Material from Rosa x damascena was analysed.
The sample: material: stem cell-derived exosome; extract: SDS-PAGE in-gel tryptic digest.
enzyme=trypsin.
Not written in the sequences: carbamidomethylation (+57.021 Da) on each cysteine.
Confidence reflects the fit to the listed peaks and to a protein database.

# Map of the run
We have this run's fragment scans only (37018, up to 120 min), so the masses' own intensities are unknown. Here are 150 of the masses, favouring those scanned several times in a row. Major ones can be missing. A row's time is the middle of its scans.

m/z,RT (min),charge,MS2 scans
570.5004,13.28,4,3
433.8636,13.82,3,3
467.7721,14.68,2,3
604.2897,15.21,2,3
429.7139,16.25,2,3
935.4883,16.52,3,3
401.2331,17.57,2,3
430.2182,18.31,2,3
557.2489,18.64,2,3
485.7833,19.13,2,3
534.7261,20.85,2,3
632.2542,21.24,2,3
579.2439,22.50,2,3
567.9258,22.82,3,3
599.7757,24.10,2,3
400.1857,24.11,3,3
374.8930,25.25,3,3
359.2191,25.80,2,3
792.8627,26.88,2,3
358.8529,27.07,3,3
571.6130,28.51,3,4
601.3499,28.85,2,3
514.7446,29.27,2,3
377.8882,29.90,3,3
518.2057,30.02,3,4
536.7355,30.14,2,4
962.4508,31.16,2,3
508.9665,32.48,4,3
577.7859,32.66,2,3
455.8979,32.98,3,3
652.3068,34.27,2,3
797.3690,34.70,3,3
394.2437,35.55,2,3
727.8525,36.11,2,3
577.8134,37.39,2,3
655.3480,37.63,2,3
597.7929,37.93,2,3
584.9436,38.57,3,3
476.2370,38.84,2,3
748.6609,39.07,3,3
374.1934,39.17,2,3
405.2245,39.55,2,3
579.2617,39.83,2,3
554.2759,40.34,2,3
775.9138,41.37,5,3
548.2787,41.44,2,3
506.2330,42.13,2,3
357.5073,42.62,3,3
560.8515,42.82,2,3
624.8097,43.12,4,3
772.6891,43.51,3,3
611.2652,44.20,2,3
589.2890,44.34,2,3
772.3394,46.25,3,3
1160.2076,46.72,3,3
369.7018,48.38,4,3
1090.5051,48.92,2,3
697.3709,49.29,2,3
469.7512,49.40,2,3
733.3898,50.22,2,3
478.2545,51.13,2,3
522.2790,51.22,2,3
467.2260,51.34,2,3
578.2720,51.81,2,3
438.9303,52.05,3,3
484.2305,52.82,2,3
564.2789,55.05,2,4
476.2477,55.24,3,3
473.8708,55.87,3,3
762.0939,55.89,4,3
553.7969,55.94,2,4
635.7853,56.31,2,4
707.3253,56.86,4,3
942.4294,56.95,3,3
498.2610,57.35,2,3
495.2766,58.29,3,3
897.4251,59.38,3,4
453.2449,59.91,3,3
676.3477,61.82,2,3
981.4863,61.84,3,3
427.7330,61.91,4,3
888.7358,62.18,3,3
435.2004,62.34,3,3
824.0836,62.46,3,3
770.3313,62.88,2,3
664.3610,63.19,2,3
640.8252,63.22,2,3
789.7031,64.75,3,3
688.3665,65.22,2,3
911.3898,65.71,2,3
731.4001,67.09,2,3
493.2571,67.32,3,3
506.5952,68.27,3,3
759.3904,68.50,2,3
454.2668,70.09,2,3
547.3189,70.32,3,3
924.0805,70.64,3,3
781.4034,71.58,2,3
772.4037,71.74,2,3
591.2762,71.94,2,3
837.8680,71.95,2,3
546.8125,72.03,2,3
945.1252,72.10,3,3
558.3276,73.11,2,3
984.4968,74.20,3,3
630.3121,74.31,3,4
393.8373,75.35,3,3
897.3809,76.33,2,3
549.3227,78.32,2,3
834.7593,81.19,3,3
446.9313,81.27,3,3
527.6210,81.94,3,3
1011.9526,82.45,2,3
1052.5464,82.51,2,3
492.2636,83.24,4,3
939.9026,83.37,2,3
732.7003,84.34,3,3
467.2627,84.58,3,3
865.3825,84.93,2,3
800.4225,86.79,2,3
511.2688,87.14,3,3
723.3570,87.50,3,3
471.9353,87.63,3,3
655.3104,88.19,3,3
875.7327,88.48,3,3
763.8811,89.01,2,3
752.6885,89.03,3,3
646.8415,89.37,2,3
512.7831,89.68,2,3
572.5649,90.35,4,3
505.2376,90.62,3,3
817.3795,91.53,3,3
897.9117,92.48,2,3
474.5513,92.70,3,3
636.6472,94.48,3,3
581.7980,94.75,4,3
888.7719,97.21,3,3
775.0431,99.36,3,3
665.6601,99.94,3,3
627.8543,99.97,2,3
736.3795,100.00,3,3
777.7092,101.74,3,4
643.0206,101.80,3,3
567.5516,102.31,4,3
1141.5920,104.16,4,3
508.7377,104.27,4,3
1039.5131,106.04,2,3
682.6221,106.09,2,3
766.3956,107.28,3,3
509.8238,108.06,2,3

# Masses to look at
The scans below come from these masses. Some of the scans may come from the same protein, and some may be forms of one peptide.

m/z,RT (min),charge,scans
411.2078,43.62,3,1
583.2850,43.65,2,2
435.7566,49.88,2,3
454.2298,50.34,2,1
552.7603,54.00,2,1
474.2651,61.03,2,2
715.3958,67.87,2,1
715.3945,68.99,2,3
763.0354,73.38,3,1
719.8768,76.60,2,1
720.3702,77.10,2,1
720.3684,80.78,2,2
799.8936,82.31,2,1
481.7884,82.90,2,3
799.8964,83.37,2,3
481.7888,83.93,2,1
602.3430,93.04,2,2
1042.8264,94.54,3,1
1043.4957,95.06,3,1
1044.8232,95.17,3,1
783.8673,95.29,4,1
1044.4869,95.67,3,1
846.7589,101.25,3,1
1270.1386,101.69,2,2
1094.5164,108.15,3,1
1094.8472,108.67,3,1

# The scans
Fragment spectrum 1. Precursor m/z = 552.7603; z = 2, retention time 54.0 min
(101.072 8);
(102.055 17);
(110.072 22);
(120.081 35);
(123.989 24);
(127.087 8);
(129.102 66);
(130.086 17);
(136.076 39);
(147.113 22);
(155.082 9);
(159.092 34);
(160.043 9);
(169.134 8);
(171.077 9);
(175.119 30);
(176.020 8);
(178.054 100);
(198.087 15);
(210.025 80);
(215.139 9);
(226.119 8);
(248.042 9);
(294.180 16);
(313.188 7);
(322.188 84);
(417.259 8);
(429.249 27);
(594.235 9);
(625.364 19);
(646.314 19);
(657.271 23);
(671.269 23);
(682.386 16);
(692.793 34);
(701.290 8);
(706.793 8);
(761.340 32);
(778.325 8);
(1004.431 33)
Rank 1: VGWDNEEVR selected as M+1 (firm)
Peak annotations:
- 102.055: E immonium
- 129.102: a2
- 159.092: W immonium
- 175.119: y1
- 646.314: y5
- 701.290: b6
- 761.340: y6
- 1004.431: y8

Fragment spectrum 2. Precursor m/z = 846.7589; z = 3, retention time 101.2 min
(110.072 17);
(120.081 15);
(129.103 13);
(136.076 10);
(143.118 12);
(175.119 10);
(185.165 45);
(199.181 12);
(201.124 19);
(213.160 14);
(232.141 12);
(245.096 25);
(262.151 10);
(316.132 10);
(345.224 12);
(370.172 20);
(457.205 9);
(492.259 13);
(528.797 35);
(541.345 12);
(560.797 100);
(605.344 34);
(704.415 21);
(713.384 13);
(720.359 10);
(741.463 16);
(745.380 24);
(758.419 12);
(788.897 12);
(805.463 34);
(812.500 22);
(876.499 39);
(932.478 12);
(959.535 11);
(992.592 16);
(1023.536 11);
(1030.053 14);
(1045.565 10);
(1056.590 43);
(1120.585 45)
Rank 1: VIDGSTFLESPGTNPM(+15.99)ATVLM(+15.99)LGR (firm)
Peak annotations:
- 120.081: F immonium
- 175.119: y1
- 185.165: a2
- 201.124: internal-TV
- 213.160: b2
- 232.141: y2
- 245.096: internal-PM(+15.99)
- 316.132: internal-PM(+15.99)A
- 345.224: y3
- 370.172: internal-PGTN
- 492.259: y4
- 528.797: y10-CH4SO++
- 541.345: y5-CH4SO
- 560.797: y10++
- 605.344: y5
- 704.415: y6
- 713.384: y14-CH4SO++
- 720.359: b7
- 741.463: y7-CH4SO
- 745.380: y14++
- 788.897: y15++
- 805.463: y7
- 812.500: y8-CH4SO
- 876.499: y8
- 959.535: y9-CH4SO
- 1023.536: y9
- 1056.590: y10-CH4SO
- 1120.585: y10

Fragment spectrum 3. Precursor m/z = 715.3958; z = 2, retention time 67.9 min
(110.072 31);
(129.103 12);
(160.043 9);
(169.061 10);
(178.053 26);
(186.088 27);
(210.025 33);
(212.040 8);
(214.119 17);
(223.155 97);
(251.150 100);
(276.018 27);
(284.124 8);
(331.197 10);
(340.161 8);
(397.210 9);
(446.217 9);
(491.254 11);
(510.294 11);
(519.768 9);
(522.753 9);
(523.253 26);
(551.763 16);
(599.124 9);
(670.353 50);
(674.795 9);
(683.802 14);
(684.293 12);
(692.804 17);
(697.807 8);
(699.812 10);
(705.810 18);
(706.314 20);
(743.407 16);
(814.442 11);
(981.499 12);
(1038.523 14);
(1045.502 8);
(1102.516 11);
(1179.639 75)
Rank 1: HLPADLLPAGNPSK (tentative)
Peak annotations:
- 110.072: H immonium
- 129.103: y1-H2O
- 223.155: a2
- 251.150: b2
- 284.124: internal-PAD
- 331.197: y3
- 340.161: internal-PAGN
- 397.210: internal-LPAD
- 510.294: internal-PADLL
- 670.353: y7
- 1179.639: y12

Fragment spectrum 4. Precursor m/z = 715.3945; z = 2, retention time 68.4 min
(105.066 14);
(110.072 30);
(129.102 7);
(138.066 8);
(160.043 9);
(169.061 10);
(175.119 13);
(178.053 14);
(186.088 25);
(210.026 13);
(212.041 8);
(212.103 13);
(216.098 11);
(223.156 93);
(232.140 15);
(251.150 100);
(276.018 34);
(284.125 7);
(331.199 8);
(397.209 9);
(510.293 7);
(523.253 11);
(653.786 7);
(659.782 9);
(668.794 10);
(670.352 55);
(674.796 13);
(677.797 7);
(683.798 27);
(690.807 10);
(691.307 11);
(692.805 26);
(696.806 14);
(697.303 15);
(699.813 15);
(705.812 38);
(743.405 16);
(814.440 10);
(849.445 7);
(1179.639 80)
Rank 1: HLPADLLPAGNPSK (tentative)
Peak annotations:
- 110.072: H immonium
- 129.102: y1-H2O
- 212.103: internal-NP
- 223.156: a2
- 251.150: b2
- 284.125: internal-PAD
- 331.199: y3
- 397.209: internal-LPAD
- 510.293: internal-PADLL
- 670.352: y7
- 1179.639: y12

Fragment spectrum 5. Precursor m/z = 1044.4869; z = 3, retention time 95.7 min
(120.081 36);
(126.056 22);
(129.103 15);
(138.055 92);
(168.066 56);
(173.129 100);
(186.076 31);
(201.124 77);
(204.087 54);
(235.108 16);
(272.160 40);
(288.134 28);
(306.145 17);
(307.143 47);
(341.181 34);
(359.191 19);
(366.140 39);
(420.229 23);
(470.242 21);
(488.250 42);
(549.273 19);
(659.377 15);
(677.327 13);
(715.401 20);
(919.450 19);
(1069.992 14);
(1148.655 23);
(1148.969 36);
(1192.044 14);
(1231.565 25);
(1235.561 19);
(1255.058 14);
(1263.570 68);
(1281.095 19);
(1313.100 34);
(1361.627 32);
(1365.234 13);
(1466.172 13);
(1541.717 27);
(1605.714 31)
Rank 1: SIASFVGSNEYQNKPM(+15.99)PTEDELQELCK selected as M+1 (fair); alternatively SIASFVGSNEYQNKP(+15.99)MPTEDELQELCK selected as M+1 (speculative)
Peak annotations (best match):
- 120.081: F immonium
- 129.103: y1-H2O
- 173.129: a2
- 201.124: b2
- 235.108: internal-SF
- 272.160: b3
- 288.134: internal-ASF-H2O
- 306.145: internal-ASF
- 307.143: y2
- 341.181: b4-H2O
- 359.191: b4
- 420.229: y3
- 470.242: internal-KPM(+15.99)P
- 488.250: b5-H2O
- 549.273: y4
- 677.327: y5
- 919.450: y7
- 1069.992: y17++
- 1231.565: y21-CH4SO++
- 1255.058: y21-NH3++
- 1263.570: y21++
- 1281.095: y22-CH4SO++
- 1313.100: y22++
- 1361.627: y11
- 1541.717: y13-CH4SO
- 1605.714: y13

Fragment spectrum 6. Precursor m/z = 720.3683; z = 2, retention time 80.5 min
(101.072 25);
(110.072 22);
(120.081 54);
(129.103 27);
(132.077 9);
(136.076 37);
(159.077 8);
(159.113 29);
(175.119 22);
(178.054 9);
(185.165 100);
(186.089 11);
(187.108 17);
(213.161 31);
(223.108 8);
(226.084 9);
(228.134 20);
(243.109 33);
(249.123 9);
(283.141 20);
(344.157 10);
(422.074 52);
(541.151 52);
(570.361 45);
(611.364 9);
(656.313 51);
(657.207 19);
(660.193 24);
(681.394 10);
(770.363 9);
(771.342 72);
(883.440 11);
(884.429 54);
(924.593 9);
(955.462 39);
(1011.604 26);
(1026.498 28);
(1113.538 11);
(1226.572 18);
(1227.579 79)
Rank 1: VLGGSAAIDGGFYGR (firm)
Peak annotations:
- 120.081: F immonium
- 136.076: Y immonium
- 159.077: internal-SA
- 175.119: y1
- 185.165: a2
- 213.161: b2
- 228.134: internal-LGG
- 656.313: y6
- 771.342: y7
- 884.429: y8
- 955.462: y9
- 1026.498: y10
- 1113.538: y11
- 1227.579: y13

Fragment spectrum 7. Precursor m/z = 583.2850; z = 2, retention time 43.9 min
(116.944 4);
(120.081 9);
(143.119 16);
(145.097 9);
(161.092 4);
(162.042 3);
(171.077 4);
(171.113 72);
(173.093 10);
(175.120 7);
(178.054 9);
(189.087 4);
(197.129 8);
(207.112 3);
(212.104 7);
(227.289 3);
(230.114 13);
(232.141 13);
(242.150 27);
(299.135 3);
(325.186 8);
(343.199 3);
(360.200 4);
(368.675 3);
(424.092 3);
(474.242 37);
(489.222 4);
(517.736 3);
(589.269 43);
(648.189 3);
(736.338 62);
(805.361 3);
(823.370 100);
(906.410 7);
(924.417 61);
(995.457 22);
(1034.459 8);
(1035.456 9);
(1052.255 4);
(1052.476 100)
Rank 1: IGATSFDNQGR (firm)
Peak annotations:
- 120.081: F immonium
- 143.119: a2
- 145.097: internal-AT-CO
- 161.092: internal-TS-CO
- 171.077: internal-TS-H2O
- 171.113: b2
- 173.093: internal-AT
- 175.120: y1
- 189.087: internal-TS
- 212.104: internal-GAT-H2O
- 230.114: internal-GAT
- 232.141: y2
- 242.150: b3
- 325.186: b4-H2O
- 343.199: b4
- 360.200: y3
- 368.675: y6++
- 474.242: y4
- 489.222: y9-H2O++
- 517.736: y10-H2O++
- 589.269: y5
- 736.338: y6
- 805.361: y7-H2O
- 823.370: y7
- 906.410: y8-H2O
- 924.417: y8
- 995.457: y9
- 1034.459: y10-H2O
- 1035.456: y10-NH3
- 1052.476: y10

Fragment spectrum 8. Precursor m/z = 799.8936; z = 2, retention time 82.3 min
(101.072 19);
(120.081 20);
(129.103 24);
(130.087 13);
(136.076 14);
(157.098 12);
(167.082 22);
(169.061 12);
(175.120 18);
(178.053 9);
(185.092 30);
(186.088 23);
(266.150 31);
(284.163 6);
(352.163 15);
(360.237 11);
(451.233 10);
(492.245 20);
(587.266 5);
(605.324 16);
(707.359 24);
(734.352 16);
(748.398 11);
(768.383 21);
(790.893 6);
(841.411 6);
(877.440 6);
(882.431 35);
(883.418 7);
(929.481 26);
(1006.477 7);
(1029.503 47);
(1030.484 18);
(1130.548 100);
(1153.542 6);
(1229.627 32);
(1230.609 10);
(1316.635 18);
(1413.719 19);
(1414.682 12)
Rank 1: ANPSVTFNYLSTER (firm)
Peak annotations:
- 120.081: F immonium
- 136.076: Y immonium
- 157.098: internal-PS-CO
- 167.082: internal-PS-H2O
- 169.061: b2-NH3
- 175.120: y1
- 185.092: internal-PS
- 186.088: b2
- 266.150: internal-PSV-H2O
- 284.163: internal-PSV
- 352.163: b4-H2O
- 451.233: b5-H2O
- 492.245: y4
- 605.324: y5
- 707.359: y12++
- 768.383: y6
- 790.893: p-H2O++
- 882.431: y7
- 1029.503: y8
- 1130.548: y9
- 1229.627: y10
- 1316.635: y11
- 1413.719: y12

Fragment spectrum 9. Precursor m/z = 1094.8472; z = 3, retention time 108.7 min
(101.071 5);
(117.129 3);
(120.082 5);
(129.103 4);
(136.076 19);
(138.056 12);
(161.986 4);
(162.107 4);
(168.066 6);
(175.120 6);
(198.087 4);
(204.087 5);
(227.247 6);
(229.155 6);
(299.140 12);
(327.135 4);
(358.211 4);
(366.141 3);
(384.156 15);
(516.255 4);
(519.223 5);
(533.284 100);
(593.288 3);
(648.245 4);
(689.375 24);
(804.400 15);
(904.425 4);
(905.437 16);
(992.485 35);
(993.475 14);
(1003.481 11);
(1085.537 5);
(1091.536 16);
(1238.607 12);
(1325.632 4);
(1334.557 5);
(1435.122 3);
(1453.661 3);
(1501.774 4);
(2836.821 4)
Rank 1: YYGYPFLVSDEYTSAAQSFVSTDGVPNFR selected as M+2 (good)
Peak annotations:
- 101.071: Q immonium
- 120.082: F immonium
- 136.076: Y immonium
- 175.120: y1
- 299.140: a2
- 327.135: b2
- 358.211: internal-PFL
- 366.141: b3-H2O
- 384.156: b3
- 516.255: y4-NH3
- 533.284: y4
- 689.375: y6
- 804.400: y7
- 904.425: b7
- 905.437: y8
- 992.485: y9
- 1003.481: b8
- 1091.536: y10
- 1238.607: y11
- 1325.632: y12

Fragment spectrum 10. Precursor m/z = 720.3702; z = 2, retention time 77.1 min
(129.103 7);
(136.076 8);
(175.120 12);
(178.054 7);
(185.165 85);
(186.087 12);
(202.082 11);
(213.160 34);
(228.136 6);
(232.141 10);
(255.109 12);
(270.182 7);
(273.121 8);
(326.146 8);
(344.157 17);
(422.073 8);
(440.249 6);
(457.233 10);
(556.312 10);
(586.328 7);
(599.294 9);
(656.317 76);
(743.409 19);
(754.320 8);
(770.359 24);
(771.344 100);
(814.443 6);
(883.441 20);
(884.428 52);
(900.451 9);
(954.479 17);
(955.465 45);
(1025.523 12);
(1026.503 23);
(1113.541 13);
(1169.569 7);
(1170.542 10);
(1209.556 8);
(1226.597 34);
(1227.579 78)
Same precursor as scan 6, but 3 min earlier. Shared peaks include scan 6's y1, y6, y7, y8, y9, y10, y11 and y13.
Rank 1: VLGGSAAIDGGFYGR (firm)
Peak annotations:
- 136.076: Y immonium
- 175.120: y1
- 185.165: a2
- 202.082: internal-GGS
- 213.160: b2
- 228.136: internal-LGG
- 232.141: y2
- 270.182: b3
- 273.121: internal-GGSA
- 556.312: b7
- 599.294: y5
- 656.317: y6
- 754.320: y7-NH3
- 771.344: y7
- 884.428: y8
- 955.465: y9
- 1026.503: y10
- 1113.541: y11
- 1227.579: y13

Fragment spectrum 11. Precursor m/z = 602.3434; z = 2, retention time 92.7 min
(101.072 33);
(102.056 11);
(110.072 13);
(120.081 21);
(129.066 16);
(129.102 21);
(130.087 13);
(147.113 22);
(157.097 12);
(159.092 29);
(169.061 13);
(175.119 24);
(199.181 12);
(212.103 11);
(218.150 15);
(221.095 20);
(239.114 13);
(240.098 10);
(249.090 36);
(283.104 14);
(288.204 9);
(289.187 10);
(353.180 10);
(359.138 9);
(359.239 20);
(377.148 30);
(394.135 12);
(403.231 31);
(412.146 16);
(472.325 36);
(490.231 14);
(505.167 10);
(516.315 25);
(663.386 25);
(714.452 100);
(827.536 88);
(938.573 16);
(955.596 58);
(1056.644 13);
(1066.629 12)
Rank 1: M(+15.99)TQLLELALR (firm)
Peak annotations:
- 101.072: Q immonium
- 102.056: E immonium
- 175.119: y1
- 221.095: a2
- 249.090: b2
- 288.204: y2
- 359.138: b3-H2O
- 359.239: y3
- 377.148: b3
- 472.325: y4
- 490.231: b4
- 714.452: y6
- 827.536: y7
- 938.573: y8-NH3
- 955.596: y8
- 1056.644: y9

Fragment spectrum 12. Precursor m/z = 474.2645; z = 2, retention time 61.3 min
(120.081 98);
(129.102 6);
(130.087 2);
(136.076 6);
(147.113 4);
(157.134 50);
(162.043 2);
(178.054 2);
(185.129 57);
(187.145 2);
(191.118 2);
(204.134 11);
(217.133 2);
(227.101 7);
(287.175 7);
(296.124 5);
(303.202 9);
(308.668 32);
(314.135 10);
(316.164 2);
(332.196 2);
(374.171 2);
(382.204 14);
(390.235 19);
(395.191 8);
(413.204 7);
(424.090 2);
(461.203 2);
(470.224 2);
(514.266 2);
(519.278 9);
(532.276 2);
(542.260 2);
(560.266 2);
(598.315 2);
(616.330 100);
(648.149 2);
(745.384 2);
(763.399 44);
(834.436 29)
Rank 1: IAFPESVGK (fair); alternatively LAFPESVGK (speculative)
Peak annotations (best match):
- 120.081: F immonium
- 129.102: y1-H2O
- 130.087: y1-NH3
- 147.113: y1
- 157.134: a2
- 185.129: b2
- 204.134: y2
- 227.101: internal-PE
- 296.124: internal-PES-H2O
- 303.202: y3
- 308.668: y6++
- 314.135: internal-PES
- 316.164: internal-AFP
- 332.196: b3
- 374.171: internal-FPE
- 382.204: y7++
- 390.235: y4
- 413.204: internal-PESV
- 461.203: internal-FPES
- 470.224: internal-PESVG
- 519.278: y5
- 598.315: y6-H2O
- 616.330: y6
- 745.384: y7-H2O
- 763.399: y7
- 834.436: y8

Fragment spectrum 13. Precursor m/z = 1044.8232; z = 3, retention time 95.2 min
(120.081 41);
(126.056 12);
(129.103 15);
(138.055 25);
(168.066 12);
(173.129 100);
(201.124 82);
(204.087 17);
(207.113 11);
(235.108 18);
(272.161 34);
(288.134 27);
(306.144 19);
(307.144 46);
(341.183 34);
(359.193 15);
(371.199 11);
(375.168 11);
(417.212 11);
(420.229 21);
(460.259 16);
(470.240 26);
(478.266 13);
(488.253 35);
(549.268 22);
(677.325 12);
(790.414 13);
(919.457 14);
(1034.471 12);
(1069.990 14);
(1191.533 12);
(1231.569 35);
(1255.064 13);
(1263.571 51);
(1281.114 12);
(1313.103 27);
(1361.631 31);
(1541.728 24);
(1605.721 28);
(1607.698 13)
Rank 1: SIASFVGSNEYQNKPM(+15.99)PTEDELQELCK selected as M+2 (fair); alternatively SIASFVGSNEYQNKP(+15.99)MPTEDELQELCK selected as M+2 (speculative)
Peak annotations (best match):
- 120.081: F immonium
- 129.103: y1-H2O
- 173.129: a2
- 201.124: b2
- 207.113: internal-SF-CO
- 235.108: internal-SF
- 272.161: b3
- 288.134: internal-ASF-H2O
- 306.144: internal-ASF
- 307.144: y2
- 341.183: b4-H2O
- 359.193: b4
- 420.229: y3
- 470.240: internal-KPM(+15.99)P
- 488.253: b5-H2O
- 549.268: y4
- 677.325: y5
- 790.414: y6
- 919.457: y7
- 1034.471: y8
- 1069.990: y17++
- 1191.533: y19++
- 1231.569: y21-CH4SO++
- 1255.064: y21-NH3++
- 1263.571: y21++
- 1313.103: y22++
- 1361.631: y11
- 1605.721: y13

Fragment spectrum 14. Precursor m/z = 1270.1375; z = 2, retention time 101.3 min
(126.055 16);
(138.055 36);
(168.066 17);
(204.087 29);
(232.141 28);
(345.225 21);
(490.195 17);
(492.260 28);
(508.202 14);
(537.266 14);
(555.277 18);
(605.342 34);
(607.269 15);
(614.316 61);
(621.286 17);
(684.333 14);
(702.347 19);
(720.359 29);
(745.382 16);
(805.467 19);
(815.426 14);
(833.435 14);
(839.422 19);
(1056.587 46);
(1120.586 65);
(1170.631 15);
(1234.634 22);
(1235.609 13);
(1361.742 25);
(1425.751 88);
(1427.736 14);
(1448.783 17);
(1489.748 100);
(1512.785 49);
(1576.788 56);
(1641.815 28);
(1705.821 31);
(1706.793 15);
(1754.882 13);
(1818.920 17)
Rank 1: VIDGSTFLESPGTN(+0.98)PMATLLM(+15.99)LGR selected as M+2 (good)
Peak annotations:
- 232.141: y2
- 345.225: y3
- 492.260: y4
- 555.277: b6-H2O
- 605.342: y5
- 702.347: b7-H2O
- 720.359: b7
- 815.426: b8-H2O
- 833.435: b8

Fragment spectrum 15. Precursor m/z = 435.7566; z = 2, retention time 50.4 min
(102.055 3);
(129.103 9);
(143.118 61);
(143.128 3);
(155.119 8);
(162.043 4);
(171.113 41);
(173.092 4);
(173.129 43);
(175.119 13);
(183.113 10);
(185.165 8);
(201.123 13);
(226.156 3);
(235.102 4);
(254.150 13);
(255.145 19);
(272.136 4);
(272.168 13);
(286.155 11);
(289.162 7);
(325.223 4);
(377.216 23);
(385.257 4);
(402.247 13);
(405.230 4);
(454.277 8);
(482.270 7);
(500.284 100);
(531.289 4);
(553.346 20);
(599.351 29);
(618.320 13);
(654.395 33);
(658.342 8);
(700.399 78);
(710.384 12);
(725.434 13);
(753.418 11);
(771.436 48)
Rank 1: VASIDIPR (firm)
Peak annotations:
- 143.118: a2
- 171.113: b2
- 173.129: internal-SI-CO
- 175.119: y1
- 183.113: internal-SI-H2O
- 201.123: internal-SI
- 255.145: y2-NH3
- 377.216: y7-H2O++
- 385.257: y3
- 482.270: y4-H2O
- 500.284: y4
- 700.399: y6
- 771.436: y7

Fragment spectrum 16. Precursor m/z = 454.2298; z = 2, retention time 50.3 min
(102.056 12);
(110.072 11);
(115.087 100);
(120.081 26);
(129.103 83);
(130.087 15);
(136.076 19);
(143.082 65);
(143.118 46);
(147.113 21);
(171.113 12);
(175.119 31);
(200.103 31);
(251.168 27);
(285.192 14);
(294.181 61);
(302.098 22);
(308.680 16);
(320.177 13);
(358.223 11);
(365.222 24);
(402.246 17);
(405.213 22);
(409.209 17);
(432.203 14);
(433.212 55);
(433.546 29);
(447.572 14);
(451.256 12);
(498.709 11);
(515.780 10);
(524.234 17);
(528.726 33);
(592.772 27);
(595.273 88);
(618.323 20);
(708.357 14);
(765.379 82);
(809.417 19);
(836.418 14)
Rank 1: AAGIADDFK (firm)
Peak annotations:
- 115.087: a2
- 120.081: F immonium
- 129.103: y1-H2O
- 130.087: y1-NH3
- 143.082: b2
- 143.118: internal-GI-CO
- 147.113: y1
- 171.113: internal-GI
- 200.103: b3
- 294.181: y2
- 302.098: internal-ADD
- 409.209: y3
- 524.234: y4
- 595.273: y5
- 708.357: y6
- 765.379: y7
- 836.418: y8

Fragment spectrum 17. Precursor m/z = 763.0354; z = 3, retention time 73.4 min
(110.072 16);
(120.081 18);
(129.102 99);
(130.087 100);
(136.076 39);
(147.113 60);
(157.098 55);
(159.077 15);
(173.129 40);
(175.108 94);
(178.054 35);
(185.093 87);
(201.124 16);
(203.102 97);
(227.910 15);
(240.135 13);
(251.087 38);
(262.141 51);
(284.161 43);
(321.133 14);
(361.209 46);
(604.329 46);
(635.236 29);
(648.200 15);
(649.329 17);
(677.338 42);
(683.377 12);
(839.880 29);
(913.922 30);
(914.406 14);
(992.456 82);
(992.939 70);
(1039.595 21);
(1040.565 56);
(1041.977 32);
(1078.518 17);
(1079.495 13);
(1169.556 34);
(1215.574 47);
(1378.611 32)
Rank 1: TTVGTFYHYHGGCTVGSVVDK selected as M+2 (good)
Peak annotations:
- 110.072: H immonium
- 120.081: F immonium
- 129.102: y1-H2O
- 130.087: y1-NH3
- 136.076: Y immonium
- 147.113: y1
- 157.098: internal-VG
- 159.077: internal-GT
- 173.129: internal-TV-CO
- 175.108: a2
- 185.093: b2-H2O
- 201.124: internal-TV
- 203.102: b2
- 262.141: y2
- 284.161: b3-H2O
- 361.209: y3
- 604.329: y6
- 839.880: y15++
- 992.456: y18++
- 1041.977: y19++
- 1078.518: y11
- 1215.574: y12

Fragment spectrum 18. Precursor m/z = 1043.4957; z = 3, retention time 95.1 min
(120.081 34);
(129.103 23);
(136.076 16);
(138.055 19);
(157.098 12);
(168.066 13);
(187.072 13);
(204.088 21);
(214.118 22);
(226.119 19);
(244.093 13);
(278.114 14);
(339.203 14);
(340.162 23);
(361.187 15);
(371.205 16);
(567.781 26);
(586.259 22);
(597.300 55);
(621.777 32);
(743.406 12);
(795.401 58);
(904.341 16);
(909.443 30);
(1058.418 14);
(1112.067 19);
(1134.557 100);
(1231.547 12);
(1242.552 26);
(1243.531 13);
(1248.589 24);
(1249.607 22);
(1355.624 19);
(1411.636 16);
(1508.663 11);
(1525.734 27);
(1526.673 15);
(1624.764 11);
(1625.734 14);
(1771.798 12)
Rank 1: GVGEGM(+15.99)QDNPGIAIFVNYNPQNPTPEHSK selected as M+2 (good)
Peak annotations:
- 120.081: F immonium
- 129.103: a2
- 136.076: Y immonium
- 157.098: b2
- 187.072: internal-GE
- 214.118: b3
- 226.119: internal-PQ
- 244.093: internal-QD
- 278.114: internal-NY
- 339.203: internal-PGIA
- 340.162: internal-NPQ
- 361.187: internal-FVN
- 371.205: y3
- 567.781: y10++
- 597.300: y5
- 795.401: y7
- 904.341: b9
- 909.443: y8
- 1058.418: b11
- 1112.067: y20++
- 1134.557: y10
- 1242.552: b13
- 1248.589: y11
- 1355.624: b14
- 1411.636: y12
- 1508.663: y13-NH3
- 1624.764: y14

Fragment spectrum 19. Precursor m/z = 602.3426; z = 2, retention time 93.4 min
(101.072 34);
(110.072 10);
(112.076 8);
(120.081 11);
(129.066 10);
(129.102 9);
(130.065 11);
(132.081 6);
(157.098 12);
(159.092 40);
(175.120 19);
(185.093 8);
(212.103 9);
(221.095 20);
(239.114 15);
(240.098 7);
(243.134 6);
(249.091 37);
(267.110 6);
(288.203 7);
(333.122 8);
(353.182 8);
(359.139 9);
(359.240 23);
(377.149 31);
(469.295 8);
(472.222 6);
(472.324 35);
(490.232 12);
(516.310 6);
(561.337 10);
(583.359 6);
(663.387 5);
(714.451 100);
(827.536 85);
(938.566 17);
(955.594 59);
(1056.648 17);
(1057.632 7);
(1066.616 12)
Same precursor as scan 11. Recurring here: that scan's y1, y2, y3, y4, y6, y7, y8 and y9.
Rank 1: M(+15.99)TQLLELALR (firm)
Peak annotations:
- 101.072: Q immonium
- 175.120: y1
- 185.093: b2-CH4SO
- 221.095: a2
- 243.134: internal-LE
- 249.091: b2
- 288.203: y2
- 359.139: b3-H2O
- 359.240: y3
- 377.149: b3
- 469.295: y8-H2O++
- 472.222: b4-H2O
- 472.324: y4
- 490.232: b4
- 583.359: y5-H2O
- 714.451: y6
- 827.536: y7
- 938.566: y8-NH3
- 955.594: y8
- 1056.648: y9

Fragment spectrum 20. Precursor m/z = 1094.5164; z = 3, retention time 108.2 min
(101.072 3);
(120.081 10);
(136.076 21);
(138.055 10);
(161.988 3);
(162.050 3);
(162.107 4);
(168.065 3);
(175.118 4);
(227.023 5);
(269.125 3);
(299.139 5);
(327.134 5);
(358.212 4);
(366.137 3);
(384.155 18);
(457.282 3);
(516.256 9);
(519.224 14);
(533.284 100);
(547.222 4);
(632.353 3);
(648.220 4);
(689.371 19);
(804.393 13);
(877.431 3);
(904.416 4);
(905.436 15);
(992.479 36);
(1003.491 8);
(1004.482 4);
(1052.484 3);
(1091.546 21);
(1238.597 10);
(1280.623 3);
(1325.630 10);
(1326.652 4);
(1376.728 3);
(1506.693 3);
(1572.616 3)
Rank 1: YYGYPFLVSDEYTSAAQSFVSTDGVPNFR selected as M+1 (firm)
Peak annotations:
- 101.072: Q immonium
- 120.081: F immonium
- 136.076: Y immonium
- 175.118: y1
- 299.139: a2
- 327.134: b2
- 358.212: internal-PFL
- 384.155: b3
- 457.282: internal-PFLV
- 516.256: y4-NH3
- 519.224: a4
- 533.284: y4
- 547.222: b4
- 632.353: y5
- 689.371: y6
- 804.393: y7
- 904.416: b7
- 905.436: y8
- 992.479: y9
- 1003.491: b8
- 1091.546: y10
- 1238.597: y11
- 1325.630: y12

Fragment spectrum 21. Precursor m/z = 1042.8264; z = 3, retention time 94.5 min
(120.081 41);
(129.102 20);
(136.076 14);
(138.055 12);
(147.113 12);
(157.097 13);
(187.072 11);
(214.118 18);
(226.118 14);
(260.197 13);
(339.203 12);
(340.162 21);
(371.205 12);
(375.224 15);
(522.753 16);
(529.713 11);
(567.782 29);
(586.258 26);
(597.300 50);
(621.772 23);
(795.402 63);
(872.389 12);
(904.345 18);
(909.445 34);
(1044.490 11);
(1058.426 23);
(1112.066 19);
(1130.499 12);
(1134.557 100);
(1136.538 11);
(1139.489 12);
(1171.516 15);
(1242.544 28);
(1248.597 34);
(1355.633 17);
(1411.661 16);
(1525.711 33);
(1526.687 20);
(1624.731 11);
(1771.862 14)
Rank 1: GVGEGM(+15.99)QDNPGIAIFVNYNPQNPTPEHSK (firm)
Peak annotations:
- 120.081: F immonium
- 129.102: a2
- 136.076: Y immonium
- 147.113: y1
- 157.097: b2
- 187.072: internal-GE
- 214.118: b3
- 226.118: internal-PQ
- 339.203: internal-PGIA
- 340.162: internal-NPQ
- 371.205: y3
- 567.782: y10++
- 597.300: y5
- 795.402: y7
- 904.345: b9
- 909.445: y8
- 1058.426: b11
- 1112.066: y20++
- 1134.557: y10
- 1171.516: b12
- 1242.544: b13
- 1248.597: y11
- 1355.633: b14
- 1411.661: y12
- 1525.711: y13

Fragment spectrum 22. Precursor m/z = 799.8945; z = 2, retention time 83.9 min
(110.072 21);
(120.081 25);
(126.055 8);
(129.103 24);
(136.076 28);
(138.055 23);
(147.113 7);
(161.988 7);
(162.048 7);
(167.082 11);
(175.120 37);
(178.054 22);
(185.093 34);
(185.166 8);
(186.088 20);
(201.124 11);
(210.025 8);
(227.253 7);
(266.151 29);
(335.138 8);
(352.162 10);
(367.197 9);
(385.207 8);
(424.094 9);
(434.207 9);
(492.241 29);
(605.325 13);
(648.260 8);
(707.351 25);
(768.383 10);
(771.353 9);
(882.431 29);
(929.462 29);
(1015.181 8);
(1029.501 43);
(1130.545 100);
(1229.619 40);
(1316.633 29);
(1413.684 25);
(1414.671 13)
Same precursor as scan 8, but 2 min later. Recurring here: scan 8's y5, y6, y7, y8, y9, y10, y11 and y12++.
Rank 1: ANPSVTFNYLSTER (firm)
Peak annotations:
- 120.081: F immonium
- 136.076: Y immonium
- 167.082: internal-PS-H2O
- 175.120: y1
- 185.093: internal-PS
- 186.088: b2
- 201.124: internal-VT
- 352.162: b4-H2O
- 385.207: internal-PSVT
- 492.241: y4
- 605.325: y5
- 707.351: y12++
- 768.383: y6
- 882.431: y7
- 1029.501: y8
- 1130.545: y9
- 1229.619: y10
- 1316.633: y11
- 1413.684: y12

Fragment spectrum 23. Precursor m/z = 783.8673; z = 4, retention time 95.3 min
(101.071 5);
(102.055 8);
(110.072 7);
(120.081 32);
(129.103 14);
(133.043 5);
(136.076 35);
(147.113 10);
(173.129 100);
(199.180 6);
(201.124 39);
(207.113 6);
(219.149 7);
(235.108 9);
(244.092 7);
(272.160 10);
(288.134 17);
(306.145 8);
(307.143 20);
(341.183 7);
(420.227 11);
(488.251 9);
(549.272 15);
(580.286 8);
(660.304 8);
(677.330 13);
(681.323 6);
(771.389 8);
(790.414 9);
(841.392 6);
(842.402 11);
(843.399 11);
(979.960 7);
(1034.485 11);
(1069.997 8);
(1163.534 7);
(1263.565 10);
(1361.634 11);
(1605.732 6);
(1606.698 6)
Rank 1: SIASFVGSNEYQNKPM(+15.99)PTEDELQELCK selected as M+2 (fair); alternatively SIASFVGSNEYQNKP(+15.99)MPTEDELQELCK selected as M+2 (speculative)
Peak annotations (best match):
- 101.071: Q immonium
- 102.055: E immonium
- 120.081: F immonium
- 129.103: y1-H2O
- 133.043: C(cam) immonium
- 136.076: Y immonium
- 147.113: y1
- 173.129: a2
- 201.124: b2
- 207.113: internal-SF-CO
- 235.108: internal-SF
- 244.092: internal-NE
- 272.160: b3
- 288.134: internal-ASF-H2O
- 306.145: internal-ASF
- 307.143: y2
- 341.183: b4-H2O
- 420.227: y3
- 488.251: b5-H2O
- 549.272: y4
- 660.304: y5-NH3
- 677.330: y5
- 681.323: y11++
- 790.414: y6
- 979.960: y16-NH3++
- 1034.485: y8
- 1069.997: y17++
- 1163.534: y9
- 1263.565: y21++
- 1361.634: y11
- 1605.732: y13

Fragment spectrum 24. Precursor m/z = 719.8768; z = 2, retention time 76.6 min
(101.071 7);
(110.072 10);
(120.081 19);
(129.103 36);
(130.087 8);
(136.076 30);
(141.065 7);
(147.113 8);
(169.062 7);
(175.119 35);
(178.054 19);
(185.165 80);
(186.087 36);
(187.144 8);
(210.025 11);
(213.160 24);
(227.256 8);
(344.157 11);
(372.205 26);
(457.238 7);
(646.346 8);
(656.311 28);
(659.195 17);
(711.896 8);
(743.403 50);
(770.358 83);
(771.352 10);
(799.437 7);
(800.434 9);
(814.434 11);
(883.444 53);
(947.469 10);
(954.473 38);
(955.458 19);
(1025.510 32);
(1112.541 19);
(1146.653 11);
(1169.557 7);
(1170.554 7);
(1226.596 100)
Rank 1: VLGGSAAINGGFYGR (firm)
Peak annotations:
- 120.081: F immonium
- 136.076: Y immonium
- 175.119: y1
- 185.165: a2
- 213.160: b2
- 656.311: y6
- 770.358: y7
- 883.444: y8
- 954.473: y9
- 1025.510: y10
- 1112.541: y11
- 1169.557: y12
- 1170.554: y12 M+1
- 1226.596: y13

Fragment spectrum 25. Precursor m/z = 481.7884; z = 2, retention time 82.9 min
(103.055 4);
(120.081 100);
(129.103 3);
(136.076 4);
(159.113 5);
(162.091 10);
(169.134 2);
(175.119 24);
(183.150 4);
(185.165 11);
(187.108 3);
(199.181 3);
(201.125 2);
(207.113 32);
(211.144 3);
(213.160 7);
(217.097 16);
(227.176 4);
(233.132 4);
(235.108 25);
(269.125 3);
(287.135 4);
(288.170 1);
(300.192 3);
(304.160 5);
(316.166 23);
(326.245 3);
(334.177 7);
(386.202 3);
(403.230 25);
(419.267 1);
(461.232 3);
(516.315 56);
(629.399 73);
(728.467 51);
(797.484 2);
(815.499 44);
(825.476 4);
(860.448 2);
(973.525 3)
Rank 1: FSVLLVER (firm)
Peak annotations:
- 120.081: F immonium
- 159.113: internal-SV-CO
- 175.119: y1
- 185.165: internal-VL-CO
- 187.108: internal-SV
- 199.181: internal-LL-CO
- 207.113: a2
- 213.160: internal-VL
- 217.097: b2-H2O
- 227.176: internal-LL
- 235.108: b2
- 287.135: y2-NH3
- 300.192: internal-SVL
- 304.160: y2
- 316.166: b3-H2O
- 326.245: internal-VLL
- 334.177: b3
- 386.202: y3-NH3
- 403.230: y3
- 516.315: y4
- 629.399: y5
- 728.467: y6
- 797.484: y7-H2O
- 815.499: y7

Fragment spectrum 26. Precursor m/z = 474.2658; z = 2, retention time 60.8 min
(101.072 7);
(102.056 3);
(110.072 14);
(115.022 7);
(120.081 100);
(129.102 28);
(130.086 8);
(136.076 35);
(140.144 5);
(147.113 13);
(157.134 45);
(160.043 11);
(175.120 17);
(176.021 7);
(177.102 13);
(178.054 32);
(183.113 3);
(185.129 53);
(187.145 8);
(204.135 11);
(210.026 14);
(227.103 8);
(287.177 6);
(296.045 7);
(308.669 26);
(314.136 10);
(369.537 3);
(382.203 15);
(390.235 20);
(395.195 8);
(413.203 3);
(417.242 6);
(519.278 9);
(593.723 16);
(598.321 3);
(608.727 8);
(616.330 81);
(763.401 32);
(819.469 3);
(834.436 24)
Rank 1: IAFPESVGK (fair); alternatively LAFPESVGK (speculative)
Peak annotations (best match):
- 102.056: E immonium
- 120.081: F immonium
- 129.102: y1-H2O
- 130.086: y1-NH3
- 147.113: y1
- 157.134: a2
- 185.129: b2
- 204.135: y2
- 227.103: internal-PE
- 308.669: y6++
- 314.136: internal-PES
- 382.203: y7++
- 390.235: y4
- 413.203: internal-PESV
- 519.278: y5
- 598.321: y6-H2O
- 616.330: y6
- 763.401: y7
- 834.436: y8

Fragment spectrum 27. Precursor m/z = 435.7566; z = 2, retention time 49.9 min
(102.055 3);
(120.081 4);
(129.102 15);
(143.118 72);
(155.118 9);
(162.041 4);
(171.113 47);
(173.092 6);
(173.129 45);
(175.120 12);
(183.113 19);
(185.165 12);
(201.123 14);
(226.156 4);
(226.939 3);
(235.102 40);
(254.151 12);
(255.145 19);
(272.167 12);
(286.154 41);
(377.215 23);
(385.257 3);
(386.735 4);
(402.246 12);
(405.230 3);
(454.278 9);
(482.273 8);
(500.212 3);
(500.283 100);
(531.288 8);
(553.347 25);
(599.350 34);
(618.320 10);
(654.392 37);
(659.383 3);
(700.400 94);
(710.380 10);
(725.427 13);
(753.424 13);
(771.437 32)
The same precursor as scan 15. Recurring here: that scan's b2, y1, y3, y4, y6 and y7.
Rank 1: VASIDIPR (firm)
Peak annotations:
- 143.118: a2
- 171.113: b2
- 173.129: internal-SI-CO
- 175.120: y1
- 183.113: internal-SI-H2O
- 201.123: internal-SI
- 255.145: y2-NH3
- 377.215: y7-H2O++
- 385.257: y3
- 482.273: y4-H2O
- 500.283: y4
- 700.400: y6
- 753.424: y7-H2O
- 771.437: y7

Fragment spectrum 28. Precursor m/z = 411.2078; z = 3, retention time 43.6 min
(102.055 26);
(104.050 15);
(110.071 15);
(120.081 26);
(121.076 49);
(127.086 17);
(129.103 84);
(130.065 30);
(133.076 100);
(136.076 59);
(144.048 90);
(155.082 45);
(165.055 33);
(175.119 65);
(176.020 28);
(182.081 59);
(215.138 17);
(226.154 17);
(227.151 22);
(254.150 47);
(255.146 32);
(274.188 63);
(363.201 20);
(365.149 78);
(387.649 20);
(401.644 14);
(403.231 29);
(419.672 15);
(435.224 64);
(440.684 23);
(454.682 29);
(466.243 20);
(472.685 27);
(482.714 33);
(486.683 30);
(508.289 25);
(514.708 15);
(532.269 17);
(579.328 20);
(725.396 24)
Rank 1: KVGWDNEEVR (good)
Peak annotations:
- 102.055: E immonium
- 175.119: y1
- 274.188: y2
- 403.231: y3
- 532.269: y4

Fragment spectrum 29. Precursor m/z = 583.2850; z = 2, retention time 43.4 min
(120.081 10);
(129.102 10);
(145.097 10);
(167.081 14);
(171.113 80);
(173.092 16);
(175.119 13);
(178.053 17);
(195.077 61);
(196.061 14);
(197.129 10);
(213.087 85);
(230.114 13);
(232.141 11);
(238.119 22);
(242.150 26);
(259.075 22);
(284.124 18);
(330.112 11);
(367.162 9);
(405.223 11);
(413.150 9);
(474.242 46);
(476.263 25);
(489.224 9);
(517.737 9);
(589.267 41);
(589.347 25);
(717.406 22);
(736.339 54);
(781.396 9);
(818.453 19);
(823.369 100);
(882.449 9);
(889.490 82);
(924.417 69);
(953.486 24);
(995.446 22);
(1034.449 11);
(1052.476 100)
The same precursor as scan 7. Recurring here: scan 7's y2, y4, y5, y6, y7, y8, y9 and y10.
Rank 1: IGATSFDNQGR (firm)
Peak annotations:
- 120.081: F immonium
- 145.097: internal-AT-CO
- 171.113: b2
- 173.092: internal-AT
- 175.119: y1
- 230.114: internal-GAT
- 232.141: y2
- 242.150: b3
- 474.242: y4
- 489.224: y9-H2O++
- 517.737: y10-H2O++
- 589.267: y5
- 736.339: y6
- 823.369: y7
- 924.417: y8
- 995.446: y9
- 1052.476: y10

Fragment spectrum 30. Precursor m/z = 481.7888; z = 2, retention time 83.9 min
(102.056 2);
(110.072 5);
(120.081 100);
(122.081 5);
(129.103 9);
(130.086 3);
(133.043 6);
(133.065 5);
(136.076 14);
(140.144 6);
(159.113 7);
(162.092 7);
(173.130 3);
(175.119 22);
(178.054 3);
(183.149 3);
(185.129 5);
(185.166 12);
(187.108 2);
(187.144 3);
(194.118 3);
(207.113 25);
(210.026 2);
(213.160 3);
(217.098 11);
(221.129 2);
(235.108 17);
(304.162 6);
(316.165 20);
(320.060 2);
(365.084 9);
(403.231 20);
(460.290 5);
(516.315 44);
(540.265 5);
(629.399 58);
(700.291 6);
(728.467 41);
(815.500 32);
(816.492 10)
Same precursor as scan 25. The peaks in common include scan 25's b2, y1, y2, y3, y4, y5, y6 and y7.
Rank 1: FSVLLVER (firm)
Peak annotations:
- 102.056: E immonium
- 120.081: F immonium
- 159.113: internal-SV-CO
- 175.119: y1
- 185.166: internal-VL-CO
- 187.108: internal-SV
- 207.113: a2
- 213.160: internal-VL
- 217.098: b2-H2O
- 235.108: b2
- 304.162: y2
- 316.165: b3-H2O
- 403.231: y3
- 516.315: y4
- 629.399: y5
- 728.467: y6
- 815.500: y7

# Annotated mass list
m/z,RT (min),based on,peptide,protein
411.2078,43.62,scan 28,KVGWDNEEVR,"Putative long-chain-alcohol oxidase, FAD/NAD(P)-binding domain-containing protein (A0A2P6R2V7)"
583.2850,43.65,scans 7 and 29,IGATSFDNQGR,"Putative long-chain-alcohol oxidase, FAD/NAD(P)-binding domain-containing protein (A0A2P6R2V7)"
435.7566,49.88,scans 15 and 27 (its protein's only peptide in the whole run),VASIDIPR,Putative importin subunit beta-1 (A0A2P6R8V7) (rests on one peptide)
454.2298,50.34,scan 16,AAGIADDFK,"Putative long-chain-alcohol oxidase, FAD/NAD(P)-binding domain-containing protein (A0A2P6R2V7)"
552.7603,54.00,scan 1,VGWDNEEVR selected as M+1,"Putative long-chain-alcohol oxidase, FAD/NAD(P)-binding domain-containing protein (A0A2P6R2V7)"
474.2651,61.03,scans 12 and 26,IAFPESVGK (I or L uncertain),"Putative long-chain-alcohol oxidase, FAD/NAD(P)-binding domain-containing protein (A0A2P6R2V7)"
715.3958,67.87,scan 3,HLPADLLPAGNPSK (uncertain),"Putative long-chain-alcohol oxidase, FAD/NAD(P)-binding domain-containing protein (A0A2P6R2V7), if the peptide is right"
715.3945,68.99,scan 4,HLPADLLPAGNPSK (uncertain),"Putative long-chain-alcohol oxidase, FAD/NAD(P)-binding domain-containing protein (A0A2P6R2V7), if the peptide is right"
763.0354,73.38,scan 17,TTVGTFYHYHGGCTVGSVVDK selected as M+2,"Putative long-chain-alcohol oxidase, FAD/NAD(P)-binding domain-containing protein (A0A2P6R2V7)"
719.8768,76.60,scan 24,VLGGSAAINGGFYGR,"Putative long-chain-alcohol oxidase, FAD/NAD(P)-binding domain-containing protein (A0A2P6R2V7)"
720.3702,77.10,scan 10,VLGGSAAIDGGFYGR,"Putative long-chain-alcohol oxidase, FAD/NAD(P)-binding domain-containing protein (A0A2P6R2V7) (or a close relative)"
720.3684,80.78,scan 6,VLGGSAAIDGGFYGR,"Putative long-chain-alcohol oxidase, FAD/NAD(P)-binding domain-containing protein (A0A2P6R2V7) (or a close relative)"
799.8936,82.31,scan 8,ANPSVTFNYLSTER,"Putative long-chain-alcohol oxidase, FAD/NAD(P)-binding domain-containing protein (A0A2P6R2V7)"
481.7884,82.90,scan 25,FSVLLVER,"Putative long-chain-alcohol oxidase, FAD/NAD(P)-binding domain-containing protein (A0A2P6R2V7)"
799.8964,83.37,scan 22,ANPSVTFNYLSTER,"Putative long-chain-alcohol oxidase, FAD/NAD(P)-binding domain-containing protein (A0A2P6R2V7)"
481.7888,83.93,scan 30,FSVLLVER,"Putative long-chain-alcohol oxidase, FAD/NAD(P)-binding domain-containing protein (A0A2P6R2V7)"
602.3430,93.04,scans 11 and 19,M(+15.99)TQLLELALR,"Putative long-chain-alcohol oxidase, FAD/NAD(P)-binding domain-containing protein (A0A2P6R2V7)"
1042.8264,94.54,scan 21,GVGEGM(+15.99)QDNPGIAIFVNYNPQNPTPEHSK,"Putative long-chain-alcohol oxidase, FAD/NAD(P)-binding domain-containing protein (A0A2P6R2V7)"
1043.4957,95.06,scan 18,GVGEGM(+15.99)QDNPGIAIFVNYNPQNPTPEHSK selected as M+2,"Putative long-chain-alcohol oxidase, FAD/NAD(P)-binding domain-containing protein (A0A2P6R2V7)"
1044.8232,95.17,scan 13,SIASFVGSNEYQNKPM(+15.99)PTEDELQELCK selected as M+2 (site uncertain),"Putative long-chain-alcohol oxidase, FAD/NAD(P)-binding domain-containing protein (A0A2P6R2V7)"
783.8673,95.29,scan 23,SIASFVGSNEYQNKPM(+15.99)PTEDELQELCK selected as M+2 (site uncertain),"Putative long-chain-alcohol oxidase, FAD/NAD(P)-binding domain-containing protein (A0A2P6R2V7)"
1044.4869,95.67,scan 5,SIASFVGSNEYQNKPM(+15.99)PTEDELQELCK selected as M+1 (site uncertain),"Putative long-chain-alcohol oxidase, FAD/NAD(P)-binding domain-containing protein (A0A2P6R2V7)"
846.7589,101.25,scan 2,VIDGSTFLESPGTNPM(+15.99)ATVLM(+15.99)LGR,"Putative long-chain-alcohol oxidase, FAD/NAD(P)-binding domain-containing protein (A0A2P6R2V7)"
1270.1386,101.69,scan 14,VIDGSTFLESPGTN(+0.98)PMATLLM(+15.99)LGR selected as M+2,"a variant or close relative of Putative long-chain-alcohol oxidase, FAD/NAD(P)-binding domain-containing protein (A0A2P6R2V7)"
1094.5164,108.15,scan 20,YYGYPFLVSDEYTSAAQSFVSTDGVPNFR selected as M+1,"Putative long-chain-alcohol oxidase, FAD/NAD(P)-binding domain-containing protein (A0A2P6R2V7)"
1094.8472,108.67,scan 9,YYGYPFLVSDEYTSAAQSFVSTDGVPNFR selected as M+2,"Putative long-chain-alcohol oxidase, FAD/NAD(P)-binding domain-containing protein (A0A2P6R2V7)"

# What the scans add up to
- Scans 1, 2, 5, 6, 7, 8, 9, 10, 11, 12, 13, 14, 16, 17, 18, 19, 20, 21, 22, 23, 24, 25, 26, 28, 29 and 30: 16 peptides of Putative long-chain-alcohol oxidase, FAD/NAD(P)-binding domain-containing protein (RchiOBHm_Chr4g0439661, A0A2P6R2V7, Rosa chinensis) or of its close relatives. Scans 3 and 4 may belong here too.